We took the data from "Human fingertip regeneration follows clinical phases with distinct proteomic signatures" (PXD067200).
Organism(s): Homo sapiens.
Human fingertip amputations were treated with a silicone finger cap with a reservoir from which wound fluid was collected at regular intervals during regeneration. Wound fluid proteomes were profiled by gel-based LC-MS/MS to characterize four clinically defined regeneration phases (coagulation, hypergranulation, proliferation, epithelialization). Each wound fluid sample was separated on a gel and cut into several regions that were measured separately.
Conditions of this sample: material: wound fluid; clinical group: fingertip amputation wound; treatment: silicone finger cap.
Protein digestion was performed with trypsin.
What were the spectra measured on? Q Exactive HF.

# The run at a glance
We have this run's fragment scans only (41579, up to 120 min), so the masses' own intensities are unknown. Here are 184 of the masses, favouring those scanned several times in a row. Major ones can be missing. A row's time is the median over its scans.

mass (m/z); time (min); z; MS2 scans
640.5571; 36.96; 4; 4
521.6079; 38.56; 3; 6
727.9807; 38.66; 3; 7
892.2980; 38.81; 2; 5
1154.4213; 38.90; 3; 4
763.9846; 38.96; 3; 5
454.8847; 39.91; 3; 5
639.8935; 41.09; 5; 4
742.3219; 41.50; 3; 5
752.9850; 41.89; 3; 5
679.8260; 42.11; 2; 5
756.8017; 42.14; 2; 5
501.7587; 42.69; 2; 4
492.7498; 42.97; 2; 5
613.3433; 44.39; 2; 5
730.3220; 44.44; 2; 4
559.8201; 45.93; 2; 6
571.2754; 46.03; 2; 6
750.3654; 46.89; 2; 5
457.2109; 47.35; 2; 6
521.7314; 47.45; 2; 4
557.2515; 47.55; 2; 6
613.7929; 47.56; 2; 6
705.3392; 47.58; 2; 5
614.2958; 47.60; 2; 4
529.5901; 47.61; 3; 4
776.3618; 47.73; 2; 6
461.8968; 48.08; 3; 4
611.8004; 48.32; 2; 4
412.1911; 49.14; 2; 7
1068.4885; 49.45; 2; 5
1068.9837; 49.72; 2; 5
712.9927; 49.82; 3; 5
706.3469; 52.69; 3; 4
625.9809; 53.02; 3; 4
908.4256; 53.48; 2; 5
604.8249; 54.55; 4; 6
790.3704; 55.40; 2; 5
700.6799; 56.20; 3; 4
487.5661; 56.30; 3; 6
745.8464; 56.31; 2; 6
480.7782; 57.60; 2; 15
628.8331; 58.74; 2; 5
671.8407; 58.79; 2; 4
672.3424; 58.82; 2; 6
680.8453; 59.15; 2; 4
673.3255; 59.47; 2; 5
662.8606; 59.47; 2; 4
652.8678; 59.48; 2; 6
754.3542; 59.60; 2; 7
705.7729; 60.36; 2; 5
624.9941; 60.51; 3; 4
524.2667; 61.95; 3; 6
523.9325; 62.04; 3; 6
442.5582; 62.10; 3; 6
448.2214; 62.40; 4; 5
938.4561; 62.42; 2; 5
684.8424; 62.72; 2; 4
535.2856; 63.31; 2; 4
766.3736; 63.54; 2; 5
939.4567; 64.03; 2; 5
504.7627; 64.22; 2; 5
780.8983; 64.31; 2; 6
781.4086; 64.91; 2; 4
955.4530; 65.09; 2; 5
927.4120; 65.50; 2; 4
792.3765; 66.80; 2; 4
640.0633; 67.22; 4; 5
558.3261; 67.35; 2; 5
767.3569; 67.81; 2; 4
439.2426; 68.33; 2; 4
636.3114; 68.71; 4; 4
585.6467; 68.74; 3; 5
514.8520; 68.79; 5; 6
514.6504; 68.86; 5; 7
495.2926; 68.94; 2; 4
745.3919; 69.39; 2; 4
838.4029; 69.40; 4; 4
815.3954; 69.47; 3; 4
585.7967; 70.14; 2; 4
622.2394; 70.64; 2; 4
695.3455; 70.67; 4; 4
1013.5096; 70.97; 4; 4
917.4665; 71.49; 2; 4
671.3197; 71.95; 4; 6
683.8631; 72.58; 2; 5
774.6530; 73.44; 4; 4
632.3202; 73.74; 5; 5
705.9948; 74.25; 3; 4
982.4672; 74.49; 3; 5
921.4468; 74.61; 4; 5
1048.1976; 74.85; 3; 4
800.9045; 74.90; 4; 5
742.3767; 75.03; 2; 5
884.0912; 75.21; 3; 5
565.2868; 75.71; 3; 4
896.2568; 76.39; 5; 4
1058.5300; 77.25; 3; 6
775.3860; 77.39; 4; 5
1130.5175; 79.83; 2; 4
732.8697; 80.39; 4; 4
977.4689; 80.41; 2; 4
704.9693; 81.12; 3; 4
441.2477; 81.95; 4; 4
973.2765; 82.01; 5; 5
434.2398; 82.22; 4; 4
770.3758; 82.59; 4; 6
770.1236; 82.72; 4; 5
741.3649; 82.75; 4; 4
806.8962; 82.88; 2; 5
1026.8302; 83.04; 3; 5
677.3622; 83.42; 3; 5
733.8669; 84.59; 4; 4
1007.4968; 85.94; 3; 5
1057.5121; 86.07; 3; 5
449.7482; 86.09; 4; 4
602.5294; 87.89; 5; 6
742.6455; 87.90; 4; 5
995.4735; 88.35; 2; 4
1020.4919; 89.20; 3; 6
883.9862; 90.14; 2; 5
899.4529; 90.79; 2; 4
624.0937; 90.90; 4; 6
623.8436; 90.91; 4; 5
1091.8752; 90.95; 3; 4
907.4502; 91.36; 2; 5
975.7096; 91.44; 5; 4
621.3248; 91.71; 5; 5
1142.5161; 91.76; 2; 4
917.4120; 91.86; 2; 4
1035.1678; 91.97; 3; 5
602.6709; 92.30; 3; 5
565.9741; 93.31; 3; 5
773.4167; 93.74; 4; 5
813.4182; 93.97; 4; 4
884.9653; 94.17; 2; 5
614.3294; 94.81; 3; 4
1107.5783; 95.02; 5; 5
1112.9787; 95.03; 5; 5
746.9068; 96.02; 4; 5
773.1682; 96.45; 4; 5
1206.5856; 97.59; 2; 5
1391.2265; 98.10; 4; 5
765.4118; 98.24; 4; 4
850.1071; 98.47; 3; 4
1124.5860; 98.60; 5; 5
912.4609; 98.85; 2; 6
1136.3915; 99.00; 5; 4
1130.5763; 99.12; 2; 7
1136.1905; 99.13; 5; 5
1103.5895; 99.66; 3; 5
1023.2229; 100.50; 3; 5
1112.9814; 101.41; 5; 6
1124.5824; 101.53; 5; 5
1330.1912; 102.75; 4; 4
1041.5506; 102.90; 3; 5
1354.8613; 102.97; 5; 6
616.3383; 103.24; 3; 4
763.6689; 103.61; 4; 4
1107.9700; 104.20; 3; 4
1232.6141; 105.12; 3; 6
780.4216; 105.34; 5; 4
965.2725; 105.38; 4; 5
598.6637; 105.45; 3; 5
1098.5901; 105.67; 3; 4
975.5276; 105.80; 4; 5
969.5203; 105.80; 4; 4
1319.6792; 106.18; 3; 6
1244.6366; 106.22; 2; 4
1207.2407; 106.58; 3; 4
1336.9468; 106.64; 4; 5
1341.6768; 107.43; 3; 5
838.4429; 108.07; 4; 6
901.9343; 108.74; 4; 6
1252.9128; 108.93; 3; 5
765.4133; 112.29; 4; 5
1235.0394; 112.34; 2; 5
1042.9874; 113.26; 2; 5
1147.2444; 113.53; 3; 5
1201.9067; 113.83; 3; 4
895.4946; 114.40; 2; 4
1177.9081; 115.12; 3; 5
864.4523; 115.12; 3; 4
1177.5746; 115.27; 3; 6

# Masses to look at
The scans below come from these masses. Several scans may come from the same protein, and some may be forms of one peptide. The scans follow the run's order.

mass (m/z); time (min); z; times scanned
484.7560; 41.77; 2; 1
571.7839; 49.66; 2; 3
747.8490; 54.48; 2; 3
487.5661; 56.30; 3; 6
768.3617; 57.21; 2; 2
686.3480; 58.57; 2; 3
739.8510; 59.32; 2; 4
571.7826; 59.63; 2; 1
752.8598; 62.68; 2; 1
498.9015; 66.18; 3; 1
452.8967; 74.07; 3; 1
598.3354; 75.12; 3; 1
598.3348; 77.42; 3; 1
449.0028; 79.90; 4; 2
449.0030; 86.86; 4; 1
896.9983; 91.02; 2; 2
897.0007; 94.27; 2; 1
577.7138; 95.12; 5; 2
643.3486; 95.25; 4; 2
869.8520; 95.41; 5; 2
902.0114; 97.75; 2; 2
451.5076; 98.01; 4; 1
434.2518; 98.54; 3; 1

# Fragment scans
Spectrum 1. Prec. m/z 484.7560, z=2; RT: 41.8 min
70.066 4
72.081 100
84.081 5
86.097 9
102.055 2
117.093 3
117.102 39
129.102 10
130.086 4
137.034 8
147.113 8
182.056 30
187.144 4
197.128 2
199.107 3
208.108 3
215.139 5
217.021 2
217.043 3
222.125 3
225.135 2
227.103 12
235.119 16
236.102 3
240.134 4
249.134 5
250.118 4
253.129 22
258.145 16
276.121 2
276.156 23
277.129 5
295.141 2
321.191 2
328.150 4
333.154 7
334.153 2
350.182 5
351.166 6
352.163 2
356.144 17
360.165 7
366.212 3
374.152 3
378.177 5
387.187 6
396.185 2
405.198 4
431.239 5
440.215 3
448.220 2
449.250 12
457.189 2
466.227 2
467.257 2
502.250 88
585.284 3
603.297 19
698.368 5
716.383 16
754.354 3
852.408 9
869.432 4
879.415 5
Possible sequences:
#1 VH(ox)LTPEEK 90%
Fragment matches:
72.081: imm. V
502.250: y4
276.156: y2
253.129: b2
603.297: y5
356.144: PEE internal
235.119: b2-H2O
258.145: y2-H2O
716.383: y6
449.250: b4-H2O
227.103: PE internal
129.102: y1-H2O
86.097: imm. L/I
852.408: y7-NH3
147.113: y1
387.187: y3-H2O
215.139: LT internal
698.368: y6-H2O
84.081: imm. K-NH3
350.182: y6-NH3^2
187.144: LT-CO internal
869.432: y7
405.198: y3
328.150: TPE internal
70.066: imm. P
130.086: y1-NH3
366.212: b3
199.107: TP internal
585.284: y5-H2O
102.055: imm. E
197.128: LT-H2O internal
457.189: TPEE internal
225.135: a2
467.257: b4

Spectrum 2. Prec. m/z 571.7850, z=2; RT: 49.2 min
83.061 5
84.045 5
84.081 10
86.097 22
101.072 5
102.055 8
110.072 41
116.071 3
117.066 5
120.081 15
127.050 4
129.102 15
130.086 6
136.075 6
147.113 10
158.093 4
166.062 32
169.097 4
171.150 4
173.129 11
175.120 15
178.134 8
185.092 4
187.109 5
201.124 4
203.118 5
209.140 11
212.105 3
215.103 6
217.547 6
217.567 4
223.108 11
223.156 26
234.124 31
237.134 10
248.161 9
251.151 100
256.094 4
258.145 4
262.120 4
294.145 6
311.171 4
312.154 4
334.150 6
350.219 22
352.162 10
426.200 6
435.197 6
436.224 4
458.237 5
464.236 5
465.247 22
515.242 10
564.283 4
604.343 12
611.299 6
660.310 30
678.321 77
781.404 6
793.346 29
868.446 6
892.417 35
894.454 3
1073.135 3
Possible sequences:
#1 LHVDP(ox)ENFR 70%
Fragment matches:
251.151: b2
678.321: y5
110.072: imm. H
892.417: y7
234.124: NF-CO internal
660.310: y5-H2O
793.346: y6
223.156: a2
86.097: imm. L/I
465.247: b4
350.219: b3
175.120: y1
120.081: imm. F
209.140: HV-CO internal
352.162: HVD internal
237.134: HV internal
515.242: y8^2
102.055: imm. E
215.103: VD internal
84.045: imm. E-H2O
187.109: VD-CO internal
158.093: y1-NH3
262.120: NF internal

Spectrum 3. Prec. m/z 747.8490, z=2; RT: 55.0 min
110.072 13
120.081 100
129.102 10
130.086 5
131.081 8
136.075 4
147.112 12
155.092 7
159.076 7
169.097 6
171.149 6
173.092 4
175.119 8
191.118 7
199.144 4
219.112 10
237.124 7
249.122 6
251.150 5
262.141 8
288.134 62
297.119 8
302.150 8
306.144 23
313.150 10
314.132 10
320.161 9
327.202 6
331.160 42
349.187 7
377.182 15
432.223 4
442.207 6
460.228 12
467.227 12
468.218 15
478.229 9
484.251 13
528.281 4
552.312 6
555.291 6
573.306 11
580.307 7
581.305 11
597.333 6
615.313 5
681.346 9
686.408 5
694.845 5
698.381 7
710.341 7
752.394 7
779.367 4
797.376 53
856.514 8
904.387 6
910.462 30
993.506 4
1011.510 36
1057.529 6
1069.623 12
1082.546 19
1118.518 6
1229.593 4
Possible sequences:
#1 GTFATLSELH(ox)C(cam)DK 70%
Fragment matches:
120.081: imm. F
288.134: b3-H2O
306.144: b3
377.182: b4
110.072: imm. H
147.112: y1
573.306: b6-H2O
129.102: y1-H2O
320.161: TFA internal
478.229: b5
262.141: y2
131.081: a2
302.150: TFA-H2O internal
159.076: b2
349.187: a4
710.341: y12-H2O^2
904.387: y7
1118.518: y9
130.086: y1-NH3

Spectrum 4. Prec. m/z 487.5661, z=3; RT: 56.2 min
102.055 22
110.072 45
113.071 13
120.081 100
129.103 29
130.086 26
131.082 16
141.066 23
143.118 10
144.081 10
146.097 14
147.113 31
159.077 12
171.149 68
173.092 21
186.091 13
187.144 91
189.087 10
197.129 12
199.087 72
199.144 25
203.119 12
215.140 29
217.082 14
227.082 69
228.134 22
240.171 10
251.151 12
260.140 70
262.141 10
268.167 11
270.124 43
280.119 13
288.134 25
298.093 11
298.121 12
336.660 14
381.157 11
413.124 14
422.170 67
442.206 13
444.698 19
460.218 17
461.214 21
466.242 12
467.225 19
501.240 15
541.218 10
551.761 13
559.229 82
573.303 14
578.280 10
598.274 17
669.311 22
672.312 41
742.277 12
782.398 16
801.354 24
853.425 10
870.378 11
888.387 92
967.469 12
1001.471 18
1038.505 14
Possible sequences:
#1 GT(-h2o)FATLSELHC(cam)DK 45%
#2 GTFAT(-h2o)LSELHC(cam)DK 30%
Fragment matches, assuming the first:
120.081: imm. F
888.387: y7
187.144: TL-CO internal
559.229: y4
260.140: a3
422.170: y3
110.072: imm. H
270.124: b3-H2O
672.312: y5
147.113: y1
129.103: y1-H2O
215.140: TL internal
130.086: y1-NH3
288.134: b3
801.354: y6
141.066: b2
102.055: imm. E
173.092: AT internal
444.698: y7^2
467.225: SELH internal
1001.471: y8
460.218: b5
501.240: y8^2
217.082: SE internal
336.660: y5^2
573.303: b6
413.124: HC(cam)D internal
280.119: y4^2
551.761: y9^2
113.071: a2
442.206: b5-H2O
197.129: TL-H2O internal
251.151: LH internal
870.378: y7-H2O
189.087: SE-CO internal
262.141: y2
541.218: y4-H2O
578.280: y10-H2O^2

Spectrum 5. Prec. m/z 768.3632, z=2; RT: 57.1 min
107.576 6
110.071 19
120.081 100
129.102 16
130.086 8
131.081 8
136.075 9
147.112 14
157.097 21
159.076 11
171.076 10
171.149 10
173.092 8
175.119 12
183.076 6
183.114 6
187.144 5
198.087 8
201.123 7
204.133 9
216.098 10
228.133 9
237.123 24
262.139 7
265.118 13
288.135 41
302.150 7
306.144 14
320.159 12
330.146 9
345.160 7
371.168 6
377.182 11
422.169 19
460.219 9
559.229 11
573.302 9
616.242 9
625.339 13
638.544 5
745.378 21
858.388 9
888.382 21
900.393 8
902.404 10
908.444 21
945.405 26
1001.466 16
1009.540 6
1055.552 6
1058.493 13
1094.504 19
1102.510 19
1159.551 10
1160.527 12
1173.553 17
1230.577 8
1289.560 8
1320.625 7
Possible sequences:
#1 GTFATLSE(cam)LHC(cam)DK 45%
#2 GTFATLSELH(cam)C(cam)DK 30%
Fragment matches, assuming the first:
120.081: imm. F
288.135: b3-H2O
945.405: y7
110.071: imm. H
422.169: y3
129.102: y1-H2O
306.144: b3
147.112: y1
1058.493: y8
320.159: TFA internal
559.229: y4
159.076: b2
377.182: b4
1159.551: y9
573.302: b6-H2O
460.219: b5-H2O
173.092: AT internal
131.081: a2
130.086: y1-NH3
1230.577: y10
302.150: TFA-H2O internal
262.139: y2
201.123: LS internal
183.114: LS-H2O internal

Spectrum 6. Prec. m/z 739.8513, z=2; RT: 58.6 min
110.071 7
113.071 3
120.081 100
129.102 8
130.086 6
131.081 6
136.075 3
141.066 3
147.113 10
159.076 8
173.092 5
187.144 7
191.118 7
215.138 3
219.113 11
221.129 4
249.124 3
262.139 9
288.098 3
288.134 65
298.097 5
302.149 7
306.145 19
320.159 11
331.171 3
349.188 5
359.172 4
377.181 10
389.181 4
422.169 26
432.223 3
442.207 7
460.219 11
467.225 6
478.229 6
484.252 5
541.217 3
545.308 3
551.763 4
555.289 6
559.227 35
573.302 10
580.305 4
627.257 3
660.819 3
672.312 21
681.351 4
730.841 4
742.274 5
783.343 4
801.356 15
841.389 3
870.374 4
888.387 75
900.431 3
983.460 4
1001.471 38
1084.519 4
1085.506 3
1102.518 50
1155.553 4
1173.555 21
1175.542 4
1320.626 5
Possible sequences:
#1 GTFATLSELHC(cam)DK 99%
Fragment matches:
120.081: imm. F
888.387: y7
288.134: b3-H2O
1102.518: y9
1001.471: y8
559.227: y4
422.169: y3
1173.555: y10
672.312: y5
306.145: b3
801.356: y6
219.113: FA internal
460.219: b5-H2O
320.159: TFA internal
573.302: b6-H2O
377.181: b4
147.113: y1
262.139: y2
159.076: b2
129.102: y1-H2O
302.149: TFA-H2O internal
187.144: TL-CO internal
110.071: imm. H
191.118: FA-CO internal
467.225: SELH internal
478.229: b5
130.086: y1-NH3
131.081: a2
298.097: HC(cam) internal
173.092: AT internal
1320.626: y11
349.188: a4
359.172: b4-H2O
870.374: y7-H2O
551.763: y9^2
783.343: y6-H2O
1155.553: y10-H2O
983.460: y8-H2O
221.129: TF-CO internal
730.841: prec-H2O^2
215.138: TL internal
141.066: b2-H2O
541.217: y4-H2O
249.124: TF internal
660.819: y11^2

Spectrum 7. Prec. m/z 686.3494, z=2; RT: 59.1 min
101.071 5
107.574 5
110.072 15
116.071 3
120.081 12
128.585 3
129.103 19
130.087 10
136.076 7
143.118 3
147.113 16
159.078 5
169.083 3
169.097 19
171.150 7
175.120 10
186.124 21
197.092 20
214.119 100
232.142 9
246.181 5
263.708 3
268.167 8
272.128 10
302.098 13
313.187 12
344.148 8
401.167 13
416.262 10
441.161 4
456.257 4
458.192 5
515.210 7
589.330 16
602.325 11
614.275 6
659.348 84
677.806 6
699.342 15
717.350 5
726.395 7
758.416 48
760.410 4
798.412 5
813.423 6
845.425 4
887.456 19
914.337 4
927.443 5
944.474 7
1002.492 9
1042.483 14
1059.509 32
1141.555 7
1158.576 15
Possible sequences:
#1 VNVD(cam)EVGGEALGR 55%
#2 VNVDE(cam)VGGEALGR 15%
Fragment matches, assuming the first:
214.119: b2
659.348: y7
758.416: y8
1059.509: y10
186.124: a2
197.092: b2-NH3
887.456: y9
1158.576: y11
1042.483: y10-NH3
401.167: VD(cam)E internal
302.098: D(cam)E internal
313.187: b3
602.325: y6
175.120: y1
416.262: y4
232.142: y2
515.210: NVD(cam)E internal
1141.555: y11-NH3
614.275: b5
458.192: D(cam)EVG internal

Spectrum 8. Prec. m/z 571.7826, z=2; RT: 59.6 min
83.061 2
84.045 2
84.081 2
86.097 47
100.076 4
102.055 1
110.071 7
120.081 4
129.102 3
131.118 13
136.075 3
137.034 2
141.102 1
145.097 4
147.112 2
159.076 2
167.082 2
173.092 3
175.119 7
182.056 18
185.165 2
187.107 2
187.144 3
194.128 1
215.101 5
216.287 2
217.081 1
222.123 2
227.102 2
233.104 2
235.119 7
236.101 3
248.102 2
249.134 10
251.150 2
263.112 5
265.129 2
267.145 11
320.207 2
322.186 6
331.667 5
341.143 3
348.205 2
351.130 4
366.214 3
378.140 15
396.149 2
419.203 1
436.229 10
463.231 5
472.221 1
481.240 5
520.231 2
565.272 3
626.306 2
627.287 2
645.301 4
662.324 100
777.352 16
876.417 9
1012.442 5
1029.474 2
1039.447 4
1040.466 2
Possible sequences:
#1 LH(ox)VDPENFR 90%
Fragment matches:
662.324: y5
86.097: imm. L/I
777.352: y6
267.145: b2
436.229: y3
249.134: b2-H2O
876.417: y7
175.119: y1
110.071: imm. H
322.186: y2
331.667: y5^2
463.231: b4-H2O
215.101: VD internal
1012.442: y8-NH3
481.240: b4
120.081: imm. F
645.301: y5-NH3
366.214: b3
565.272: y4
341.143: PEN internal
227.102: PE internal
187.107: VD-CO internal
84.045: imm. E-H2O
1029.474: y8
348.205: b3-H2O
102.055: imm. E
419.203: y3-NH3

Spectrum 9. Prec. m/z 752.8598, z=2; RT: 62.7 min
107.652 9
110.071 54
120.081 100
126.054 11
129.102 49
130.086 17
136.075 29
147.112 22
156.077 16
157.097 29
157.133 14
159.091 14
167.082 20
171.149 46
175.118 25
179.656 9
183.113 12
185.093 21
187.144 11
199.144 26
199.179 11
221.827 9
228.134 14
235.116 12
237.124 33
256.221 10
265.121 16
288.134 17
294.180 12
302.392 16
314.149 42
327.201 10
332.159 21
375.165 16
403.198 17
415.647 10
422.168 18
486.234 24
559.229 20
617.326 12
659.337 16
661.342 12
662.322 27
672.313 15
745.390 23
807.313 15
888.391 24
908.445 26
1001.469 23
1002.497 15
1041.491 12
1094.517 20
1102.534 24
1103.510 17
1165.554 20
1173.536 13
Relative to scan 6, this peptide measures about 26.02 Da heavier. Recurring here: scan 6's y1, y3, y4, y5, y7, y8, y9 and y10. Moved by the same mass: that scan's b2 to 185.093, b3 to 332.159, b4 to 403.198.
Possible sequences:
#1 (+26)-GTFATLSELHC(cam)DK 85%
Fragment matches:
120.081: imm. F
110.071: imm. H
129.102: y1-H2O
314.149: b3-H2O
157.097: a2
888.391: y7
1102.534: y9
486.234: b5-H2O
1001.469: y8
147.112: y1
332.159: b3
185.093: b2
167.082: b2-H2O
559.229: y4
422.168: y3
130.086: y1-NH3
403.198: b4
672.313: y5
1173.536: y10
617.326: b6

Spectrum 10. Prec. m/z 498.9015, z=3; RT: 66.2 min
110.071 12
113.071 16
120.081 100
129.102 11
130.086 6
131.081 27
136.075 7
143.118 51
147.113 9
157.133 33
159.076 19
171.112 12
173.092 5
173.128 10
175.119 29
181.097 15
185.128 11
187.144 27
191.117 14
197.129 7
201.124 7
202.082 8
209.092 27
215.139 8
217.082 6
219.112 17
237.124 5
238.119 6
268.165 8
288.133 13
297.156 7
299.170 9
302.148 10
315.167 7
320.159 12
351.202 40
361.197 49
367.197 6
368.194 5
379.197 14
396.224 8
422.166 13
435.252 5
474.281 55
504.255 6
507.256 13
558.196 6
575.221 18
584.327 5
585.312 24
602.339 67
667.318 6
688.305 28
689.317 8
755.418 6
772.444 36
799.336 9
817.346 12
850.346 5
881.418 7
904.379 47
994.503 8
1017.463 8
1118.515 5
Against scan 6, this peptide measures about 15.99 Da heavier. The peaks in common include scan 6's b2, y1 and y3. Moved by the same mass: that scan's y4 to 575.221, y5 to 688.305, y6 to 817.346, y7 to 904.379, y8 to 1017.463.
Possible sequences:
#1 GTFATLSELH(ox)C(cam)DK 90%
Fragment matches:
120.081: imm. F
904.379: y7
688.305: y5
131.081: a2
159.076: b2
575.221: y4
422.166: y3
288.133: b3-H2O
110.071: imm. H
320.159: TFA internal
817.346: y6
129.102: y1-H2O
302.148: TFA-H2O internal
799.336: y6-H2O
147.113: y1
1017.463: y8
558.196: y4-NH3
130.086: y1-NH3
1118.515: y9

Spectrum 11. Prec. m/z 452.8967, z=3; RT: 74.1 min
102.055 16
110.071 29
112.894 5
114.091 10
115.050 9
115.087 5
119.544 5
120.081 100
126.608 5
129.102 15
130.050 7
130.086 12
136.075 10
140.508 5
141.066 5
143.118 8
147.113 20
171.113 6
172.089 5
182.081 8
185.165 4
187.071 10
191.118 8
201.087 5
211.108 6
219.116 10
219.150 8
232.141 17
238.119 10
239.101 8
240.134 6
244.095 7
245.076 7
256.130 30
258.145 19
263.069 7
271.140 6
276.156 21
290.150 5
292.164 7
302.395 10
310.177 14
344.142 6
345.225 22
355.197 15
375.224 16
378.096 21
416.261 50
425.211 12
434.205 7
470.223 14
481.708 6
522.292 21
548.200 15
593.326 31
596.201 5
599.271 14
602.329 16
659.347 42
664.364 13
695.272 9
Possible sequences:
#1 (ac)-VNVDEVGGEALGR 85%
Fragment matches:
416.261: y4
659.347: y7
256.130: b2
345.225: y3
232.141: y2
602.329: y6
102.055: imm. E
355.197: b3
470.223: b4
599.271: b5
114.091: a1
238.119: b2-H2O
239.101: b2-NH3
244.095: GGE internal

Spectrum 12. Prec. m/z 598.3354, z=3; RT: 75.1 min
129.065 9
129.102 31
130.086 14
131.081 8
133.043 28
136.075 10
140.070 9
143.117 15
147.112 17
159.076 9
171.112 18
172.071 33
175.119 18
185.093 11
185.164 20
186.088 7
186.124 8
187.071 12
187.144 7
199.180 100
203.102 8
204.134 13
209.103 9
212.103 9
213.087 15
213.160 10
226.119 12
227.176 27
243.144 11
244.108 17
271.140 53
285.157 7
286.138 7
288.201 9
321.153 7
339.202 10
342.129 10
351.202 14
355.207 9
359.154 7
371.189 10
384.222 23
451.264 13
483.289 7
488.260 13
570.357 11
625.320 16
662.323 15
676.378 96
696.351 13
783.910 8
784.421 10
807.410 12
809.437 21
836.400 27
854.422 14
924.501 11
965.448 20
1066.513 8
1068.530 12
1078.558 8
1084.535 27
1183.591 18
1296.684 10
Possible sequences: no reliable match

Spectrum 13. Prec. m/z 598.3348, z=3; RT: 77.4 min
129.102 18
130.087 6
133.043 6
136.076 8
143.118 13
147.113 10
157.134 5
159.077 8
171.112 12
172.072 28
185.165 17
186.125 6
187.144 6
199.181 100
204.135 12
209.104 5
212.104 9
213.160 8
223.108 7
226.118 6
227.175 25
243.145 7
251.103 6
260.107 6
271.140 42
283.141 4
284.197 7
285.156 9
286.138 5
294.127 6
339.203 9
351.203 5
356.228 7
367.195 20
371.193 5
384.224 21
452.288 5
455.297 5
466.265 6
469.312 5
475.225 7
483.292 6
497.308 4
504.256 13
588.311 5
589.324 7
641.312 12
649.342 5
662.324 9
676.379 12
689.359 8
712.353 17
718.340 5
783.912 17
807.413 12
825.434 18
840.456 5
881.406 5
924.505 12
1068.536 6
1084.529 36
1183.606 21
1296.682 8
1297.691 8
Possible sequences:
#1 LLGNVLVC(cam)VLAHH(ox)FGK 70%
Fragment matches:
199.181: a2
271.140: GNV internal
1084.529: y9
172.072: GN internal
227.175: b2
384.224: LGNV internal
1183.606: y10
129.102: y1-H2O
825.434: y7
783.912: y14^2
185.165: VL-CO internal
712.353: y6
504.256: y4
143.118: LG-CO internal
641.312: y5
171.112: LG internal
924.505: y8
204.135: y2
147.113: y1
285.156: LGN internal
1297.691: y11 M+1
213.160: VL internal
1296.682: y11
284.197: b3
130.087: y1-NH3
133.043: imm. C(cam)
260.107: VC(cam) internal
186.125: y2-H2O
351.203: y3
469.312: a5
209.104: AH internal
840.456: y15^2
497.308: b5

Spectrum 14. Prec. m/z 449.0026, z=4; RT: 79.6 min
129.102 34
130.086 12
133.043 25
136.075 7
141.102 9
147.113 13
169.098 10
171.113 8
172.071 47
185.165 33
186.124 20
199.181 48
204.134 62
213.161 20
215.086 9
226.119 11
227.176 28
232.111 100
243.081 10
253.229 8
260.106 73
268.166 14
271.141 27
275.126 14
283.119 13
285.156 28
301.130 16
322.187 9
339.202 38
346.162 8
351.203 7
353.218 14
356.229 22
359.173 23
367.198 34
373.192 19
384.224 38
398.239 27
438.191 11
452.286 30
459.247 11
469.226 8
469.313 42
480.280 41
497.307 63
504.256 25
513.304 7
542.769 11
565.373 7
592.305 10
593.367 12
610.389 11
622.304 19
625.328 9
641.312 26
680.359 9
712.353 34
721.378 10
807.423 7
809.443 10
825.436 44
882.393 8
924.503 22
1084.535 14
Possible sequences:
#1 LLGNVLVC(cam)VLAHH(ox)FGK 70%
Fragment matches:
497.307: b5
204.134: y2
199.181: a2
825.436: y7
469.313: a5
480.280: b5-NH3
384.224: LGNV internal
129.102: y1-H2O
712.353: y6
285.156: LGN internal
227.176: b2
271.141: GNV internal
398.239: b4
641.312: y5
504.256: y4
133.043: imm. C(cam)
359.173: VC(cam)V internal
924.503: y8
186.124: y2-H2O
373.192: LVC(cam) internal
1084.535: y9
147.113: y1
130.086: y1-NH3
593.367: b6-NH3
438.191: HH(ox)F internal
542.769: y9^2
610.389: b6
592.305: y10^2
322.187: LAH internal
351.203: y3

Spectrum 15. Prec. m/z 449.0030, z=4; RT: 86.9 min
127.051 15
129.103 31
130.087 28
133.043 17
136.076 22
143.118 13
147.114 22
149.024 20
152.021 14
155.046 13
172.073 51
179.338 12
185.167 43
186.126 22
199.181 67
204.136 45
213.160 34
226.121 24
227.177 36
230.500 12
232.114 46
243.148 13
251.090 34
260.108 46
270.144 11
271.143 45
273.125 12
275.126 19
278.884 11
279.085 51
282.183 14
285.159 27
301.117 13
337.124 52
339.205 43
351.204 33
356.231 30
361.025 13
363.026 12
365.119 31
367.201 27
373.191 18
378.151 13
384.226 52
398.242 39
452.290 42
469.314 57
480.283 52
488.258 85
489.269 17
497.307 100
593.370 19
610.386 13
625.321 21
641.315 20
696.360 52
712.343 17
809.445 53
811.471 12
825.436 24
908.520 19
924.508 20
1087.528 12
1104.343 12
Possible sequences:
#1 LLGNVLVC(cam)VLAH(ox)HFGK 35%
Fragment matches:
497.307: b5
488.258: y4
199.181: a2
469.314: a5
384.226: LGNV internal
480.283: b5-NH3
271.143: GNV internal
204.136: y2
398.242: b4
227.177: b2
351.204: y3
129.103: y1-H2O
130.087: y1-NH3
825.436: y7
186.126: y2-H2O
147.114: y1
641.315: y5
924.508: y8
593.370: b6-NH3
373.191: LVC(cam) internal
133.043: imm. C(cam)
712.343: y6
610.386: b6

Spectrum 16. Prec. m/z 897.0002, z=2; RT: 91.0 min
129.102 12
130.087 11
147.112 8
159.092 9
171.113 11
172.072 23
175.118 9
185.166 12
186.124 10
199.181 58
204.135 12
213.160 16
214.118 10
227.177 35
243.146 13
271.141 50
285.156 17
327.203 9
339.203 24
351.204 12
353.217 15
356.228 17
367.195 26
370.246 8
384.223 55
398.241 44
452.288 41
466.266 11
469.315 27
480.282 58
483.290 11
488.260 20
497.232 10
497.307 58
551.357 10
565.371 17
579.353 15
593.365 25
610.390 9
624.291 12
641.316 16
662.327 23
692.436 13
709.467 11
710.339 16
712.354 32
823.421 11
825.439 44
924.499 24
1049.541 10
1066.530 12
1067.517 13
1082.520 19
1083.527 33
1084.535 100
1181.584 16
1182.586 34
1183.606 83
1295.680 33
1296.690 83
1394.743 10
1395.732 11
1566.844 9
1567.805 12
Possible sequences:
#1 LLGNVLVC(cam)VLAH(ox)HFGK 90%
Fragment matches:
1084.535: y9
1296.690: y11
1183.606: y10
199.181: a2
497.307: b5
480.282: b5-NH3
384.223: LGNV internal
271.141: GNV internal
398.241: b4
825.439: y7
227.177: b2
712.354: y6
469.315: a5
593.365: b6-NH3
924.499: y8
172.072: GN internal
488.260: y4
285.156: LGN internal
213.160: VL internal
641.316: y5
692.436: b7-NH3
1067.517: y9-NH3
351.204: y3
129.102: y1-H2O
185.166: VL-CO internal
624.291: y5-NH3
204.135: y2
171.113: LG internal
1395.732: y12
709.467: b7
130.087: y1-NH3
214.118: NV internal
186.124: y2-H2O
610.390: b6
1566.844: y14
327.203: NVL internal
147.112: y1
370.246: a4

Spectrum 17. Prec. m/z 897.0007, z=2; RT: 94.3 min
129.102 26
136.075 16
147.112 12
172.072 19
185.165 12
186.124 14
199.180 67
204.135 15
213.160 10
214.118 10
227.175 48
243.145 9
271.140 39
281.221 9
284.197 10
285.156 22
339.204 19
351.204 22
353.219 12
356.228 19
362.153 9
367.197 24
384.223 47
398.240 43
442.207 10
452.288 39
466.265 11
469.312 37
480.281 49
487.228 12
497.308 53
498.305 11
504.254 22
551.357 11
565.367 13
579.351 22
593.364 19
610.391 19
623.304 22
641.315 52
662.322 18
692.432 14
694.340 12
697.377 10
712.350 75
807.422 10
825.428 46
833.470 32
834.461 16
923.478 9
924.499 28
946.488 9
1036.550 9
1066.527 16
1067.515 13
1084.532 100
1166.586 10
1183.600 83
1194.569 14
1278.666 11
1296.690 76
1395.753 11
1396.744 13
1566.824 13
The same precursor as scan 16, but 3 min later. A modification may sit on another residue here, which would move the fragments between the two sites. Shared peaks include that scan's y6, y7, y8, y9, y10, y11, y12 and y14.
Possible sequences:
#1 LLGNVLVC(cam)VLAHH(ox)FGK 70%
Fragment matches:
1084.532: y9
1183.600: y10
1296.690: y11
712.350: y6
199.180: a2
497.308: b5
641.315: y5
480.281: b5-NH3
227.175: b2
384.223: LGNV internal
825.428: y7
398.240: b4
271.140: GNV internal
469.312: a5
924.499: y8
129.102: y1-H2O
351.204: y3
504.254: y4
285.156: LGN internal
610.391: b6
593.364: b6-NH3
172.072: GN internal
204.135: y2
692.432: b7-NH3
186.124: y2-H2O
1067.515: y9-NH3
1566.824: y14
1396.744: y12 M+1
185.165: VL-CO internal
487.228: y4-NH3
147.112: y1
1395.753: y12
213.160: VL internal
284.197: b3
214.118: NV internal
1166.586: y10-NH3
362.153: AHH(ox) internal

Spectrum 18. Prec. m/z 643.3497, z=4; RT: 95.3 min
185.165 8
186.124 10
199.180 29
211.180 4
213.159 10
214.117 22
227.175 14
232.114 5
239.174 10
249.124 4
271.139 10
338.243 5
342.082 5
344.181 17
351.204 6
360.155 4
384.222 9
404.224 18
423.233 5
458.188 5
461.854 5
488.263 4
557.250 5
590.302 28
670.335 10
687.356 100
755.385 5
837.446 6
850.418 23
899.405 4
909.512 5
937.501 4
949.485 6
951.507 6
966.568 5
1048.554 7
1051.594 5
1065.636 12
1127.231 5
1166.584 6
Possible sequences:
#1 VNVDEVGGEALGRLLVVYPWTQR 90%
Fragment matches:
687.356: y5
199.180: LL-CO internal
590.302: y4
850.418: y6
214.117: b2
404.224: y3
344.181: y5^2
227.175: LL internal
186.124: a2
213.159: LV internal
185.165: LV-CO internal
1048.554: y8
949.485: y7
458.188: NVDE internal
557.250: b5
899.405: b9

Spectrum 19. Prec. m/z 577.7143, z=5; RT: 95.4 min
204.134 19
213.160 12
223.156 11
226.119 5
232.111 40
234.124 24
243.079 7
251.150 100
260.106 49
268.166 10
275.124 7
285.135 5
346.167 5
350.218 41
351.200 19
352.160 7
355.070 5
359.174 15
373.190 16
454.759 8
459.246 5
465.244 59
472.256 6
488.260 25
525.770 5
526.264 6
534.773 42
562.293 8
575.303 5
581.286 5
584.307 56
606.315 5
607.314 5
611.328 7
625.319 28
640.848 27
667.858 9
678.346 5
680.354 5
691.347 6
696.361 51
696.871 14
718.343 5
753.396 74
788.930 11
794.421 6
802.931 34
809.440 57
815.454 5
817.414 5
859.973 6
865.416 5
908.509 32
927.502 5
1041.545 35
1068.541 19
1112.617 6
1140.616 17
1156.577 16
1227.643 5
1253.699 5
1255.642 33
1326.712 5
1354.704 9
Against scan 16, the neutral mass is about 1091.55 Da heavier. Recurring here: scan 16's y2, y3 and y4.
Possible sequences:
#1 LHVDPENFRLLGNVLVC(cam)VLAHHFGK 99%
Fragment matches:
251.150: b2
753.396: b13^2
465.244: b4
809.440: y7
584.307: y10^2
696.361: y6
260.106: VC(cam) internal
534.773: y9^2
350.218: b3
232.111: VC(cam)-CO internal
802.931: b14^2
908.509: y8
625.319: y5
640.848: y11^2
488.260: y4
351.200: y3
204.134: y2
1068.541: y9
373.190: LVC(cam) internal
359.174: VC(cam)V internal
213.160: VL internal
223.156: a2
667.858: b11^2
454.759: y8^2
562.293: b5
352.160: HVD internal
611.328: b10^2
275.124: HH internal
472.256: VLVC(cam) internal
691.347: b6
526.264: y9-NH3^2
794.421: b14-NH3^2
285.135: HF internal
459.246: LAHH internal

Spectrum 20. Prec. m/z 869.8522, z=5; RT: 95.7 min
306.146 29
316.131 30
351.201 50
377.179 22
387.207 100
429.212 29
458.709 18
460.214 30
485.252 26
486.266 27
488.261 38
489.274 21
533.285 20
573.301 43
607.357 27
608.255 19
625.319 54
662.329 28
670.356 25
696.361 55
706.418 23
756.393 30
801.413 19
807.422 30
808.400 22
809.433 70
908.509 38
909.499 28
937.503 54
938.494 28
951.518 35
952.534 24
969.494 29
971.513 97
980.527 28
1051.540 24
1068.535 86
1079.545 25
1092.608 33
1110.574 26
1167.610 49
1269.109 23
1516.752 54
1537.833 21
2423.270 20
Possible sequences:
#1 GTFATLSELHC(cam)DKLHVDPENFRLLGNVLVC(cam)VLAHHFGK selected as M+1 85%
Fragment matches:
1068.535: y9
809.433: y7
696.361: y6
625.319: y5
351.201: y3
1167.610: y10
573.301: b6-H2O
488.261: y4
908.509: y8
460.214: b5-H2O
306.146: b3
377.179: b4

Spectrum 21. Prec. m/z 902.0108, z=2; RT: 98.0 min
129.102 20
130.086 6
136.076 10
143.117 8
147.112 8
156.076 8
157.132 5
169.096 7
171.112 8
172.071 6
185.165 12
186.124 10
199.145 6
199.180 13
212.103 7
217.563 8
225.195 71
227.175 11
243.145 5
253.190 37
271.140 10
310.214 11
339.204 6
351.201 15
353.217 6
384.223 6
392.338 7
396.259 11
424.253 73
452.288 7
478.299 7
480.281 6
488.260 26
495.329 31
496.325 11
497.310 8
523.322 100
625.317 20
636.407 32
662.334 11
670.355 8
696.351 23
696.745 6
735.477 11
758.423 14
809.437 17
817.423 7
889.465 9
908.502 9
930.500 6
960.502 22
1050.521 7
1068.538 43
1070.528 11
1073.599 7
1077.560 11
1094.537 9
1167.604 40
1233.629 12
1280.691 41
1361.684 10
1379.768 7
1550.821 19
Relative to scan 16, the neutral mass is about 10.02 Da heavier. Shared peaks include that scan's y1, y3 and y4.
Possible sequences:
#1 (+26)-LLGNVLVC(cam)VLAHHFGK 90%
Fragment matches:
523.322: b5
424.253: b4
225.195: a2
1068.538: y9
1280.691: y11
1167.604: y10
253.190: b2
636.407: b6
495.329: a5
488.260: y4
696.351: y6
625.317: y5
129.102: y1-H2O
1550.821: y14
809.437: y7
351.201: y3
310.214: b3
735.477: b7
396.259: a4
186.124: y2-H2O
271.140: GNV internal
908.502: y8
171.112: LG internal
143.117: LG-CO internal
147.112: y1
1379.768: y12
130.086: y1-NH3
384.223: LGNV internal
172.071: GN internal

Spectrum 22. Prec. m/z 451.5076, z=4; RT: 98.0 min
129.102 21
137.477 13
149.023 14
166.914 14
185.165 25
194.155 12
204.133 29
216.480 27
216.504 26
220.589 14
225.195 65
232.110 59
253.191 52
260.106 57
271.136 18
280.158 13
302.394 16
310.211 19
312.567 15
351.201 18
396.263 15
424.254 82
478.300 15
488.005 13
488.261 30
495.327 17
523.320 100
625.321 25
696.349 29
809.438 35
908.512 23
The same neutral mass as scan 21, at another charge and at about the same time. Shared peaks include scan 21's b4, b5, y3, y4, y5, y6, y7 and y8.
Possible sequences:
#1 (+26)-LLGNVLVC(cam)VLAHHFGK 90%
Fragment matches:
523.320: b5
424.254: b4
225.195: a2
232.110: VC(cam)-CO internal
260.106: VC(cam) internal
253.191: b2
809.438: y7
488.261: y4
696.349: y6
204.133: y2
625.321: y5
908.512: y8
129.102: y1-H2O
310.211: b3
351.201: y3
495.327: a5

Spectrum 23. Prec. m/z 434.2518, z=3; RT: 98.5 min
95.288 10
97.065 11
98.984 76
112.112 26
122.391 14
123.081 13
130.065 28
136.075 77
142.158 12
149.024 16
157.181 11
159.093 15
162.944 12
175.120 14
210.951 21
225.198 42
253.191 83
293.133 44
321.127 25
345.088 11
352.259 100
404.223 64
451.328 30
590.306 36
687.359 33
Relative to scan 18, the neutral mass is about 1269.64 Da lighter. The peaks in common include that scan's y3, y4 and y5.
Possible sequences:
#1 (+26)-LLVVYPWTQR 85%
Fragment matches:
352.259: b3
253.191: b2
136.075: imm. Y
404.223: y3
225.198: a2
590.306: y4
687.359: y5
451.328: b4
112.112: a1
159.093: imm. W
175.120: y1

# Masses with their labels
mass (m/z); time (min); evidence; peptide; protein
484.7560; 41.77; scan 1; VH(ox)LTPEEK; HBB (or a close relative)
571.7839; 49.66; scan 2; LHVDP(ox)ENFR (uncertain); HBB (or a close relative), if the peptide is right
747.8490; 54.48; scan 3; GTFATLSELH(ox)C(cam)DK (uncertain); HBB (or a close relative), if the peptide is right
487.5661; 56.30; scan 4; GT(-h2o)FATLSELHC(cam)DK (only a guess); HBB (or a close relative), if the peptide is right
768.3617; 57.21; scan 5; GTFATLSE(cam)LHC(cam)DK (only a guess); HBB (or a close relative), if the peptide is right
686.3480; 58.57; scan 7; VNVD(cam)EVGGEALGR (uncertain); HBB (or a close relative), if the peptide is right
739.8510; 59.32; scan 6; GTFATLSELHC(cam)DK; HBB (or a close relative)
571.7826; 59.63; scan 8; LH(ox)VDPENFR; HBB (or a close relative)
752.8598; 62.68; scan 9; (+26)-GTFATLSELHC(cam)DK; HBB (or a close relative)
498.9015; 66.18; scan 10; GTFATLSELH(ox)C(cam)DK; HBB (or a close relative)
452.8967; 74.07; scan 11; (ac)-VNVDEVGGEALGR; HBB (or a close relative)
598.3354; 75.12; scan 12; no label; -
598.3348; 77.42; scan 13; LLGNVLVC(cam)VLAHH(ox)FGK (uncertain); HBB (or a close relative), if the peptide is right
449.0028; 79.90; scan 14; LLGNVLVC(cam)VLAHH(ox)FGK (uncertain); HBB (or a close relative), if the peptide is right
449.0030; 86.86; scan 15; LLGNVLVC(cam)VLAH(ox)HFGK (only a guess); HBB (or a close relative), if the peptide is right
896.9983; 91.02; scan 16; LLGNVLVC(cam)VLAH(ox)HFGK; HBB (or a close relative)
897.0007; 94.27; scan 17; LLGNVLVC(cam)VLAHH(ox)FGK (uncertain); HBB (or a close relative), if the peptide is right
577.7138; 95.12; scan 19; LHVDPENFRLLGNVLVC(cam)VLAHHFGK; HBB (or a close relative)
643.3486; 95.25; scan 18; VNVDEVGGEALGRLLVVYPWTQR; HBB (or a close relative)
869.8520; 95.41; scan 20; GTFATLSELHC(cam)DKLHVDPENFRLLGNVLVC(cam)VLAHHFGK selected as M+1; HBB (or a close relative)
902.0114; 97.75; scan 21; (+26)-LLGNVLVC(cam)VLAHHFGK; HBB (or a close relative)
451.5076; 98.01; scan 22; (+26)-LLGNVLVC(cam)VLAHHFGK; HBB (or a close relative)
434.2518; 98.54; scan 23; (+26)-LLVVYPWTQR; HBB (or a close relative)

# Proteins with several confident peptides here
- Scans 1, 6, 8, 9, 10, 11, 16, 18, 19, 20, 21, 22 and 23: 9 peptides of Hemoglobin subunit beta (HBB, P68871). These scans cover residues 2-9, 19-41 and 84-121 of its 147 residues. 3 of the peptides could also come from a close relative. Scans 2, 3, 4, 5, 7, 13, 14, 15 and 17 may belong here too.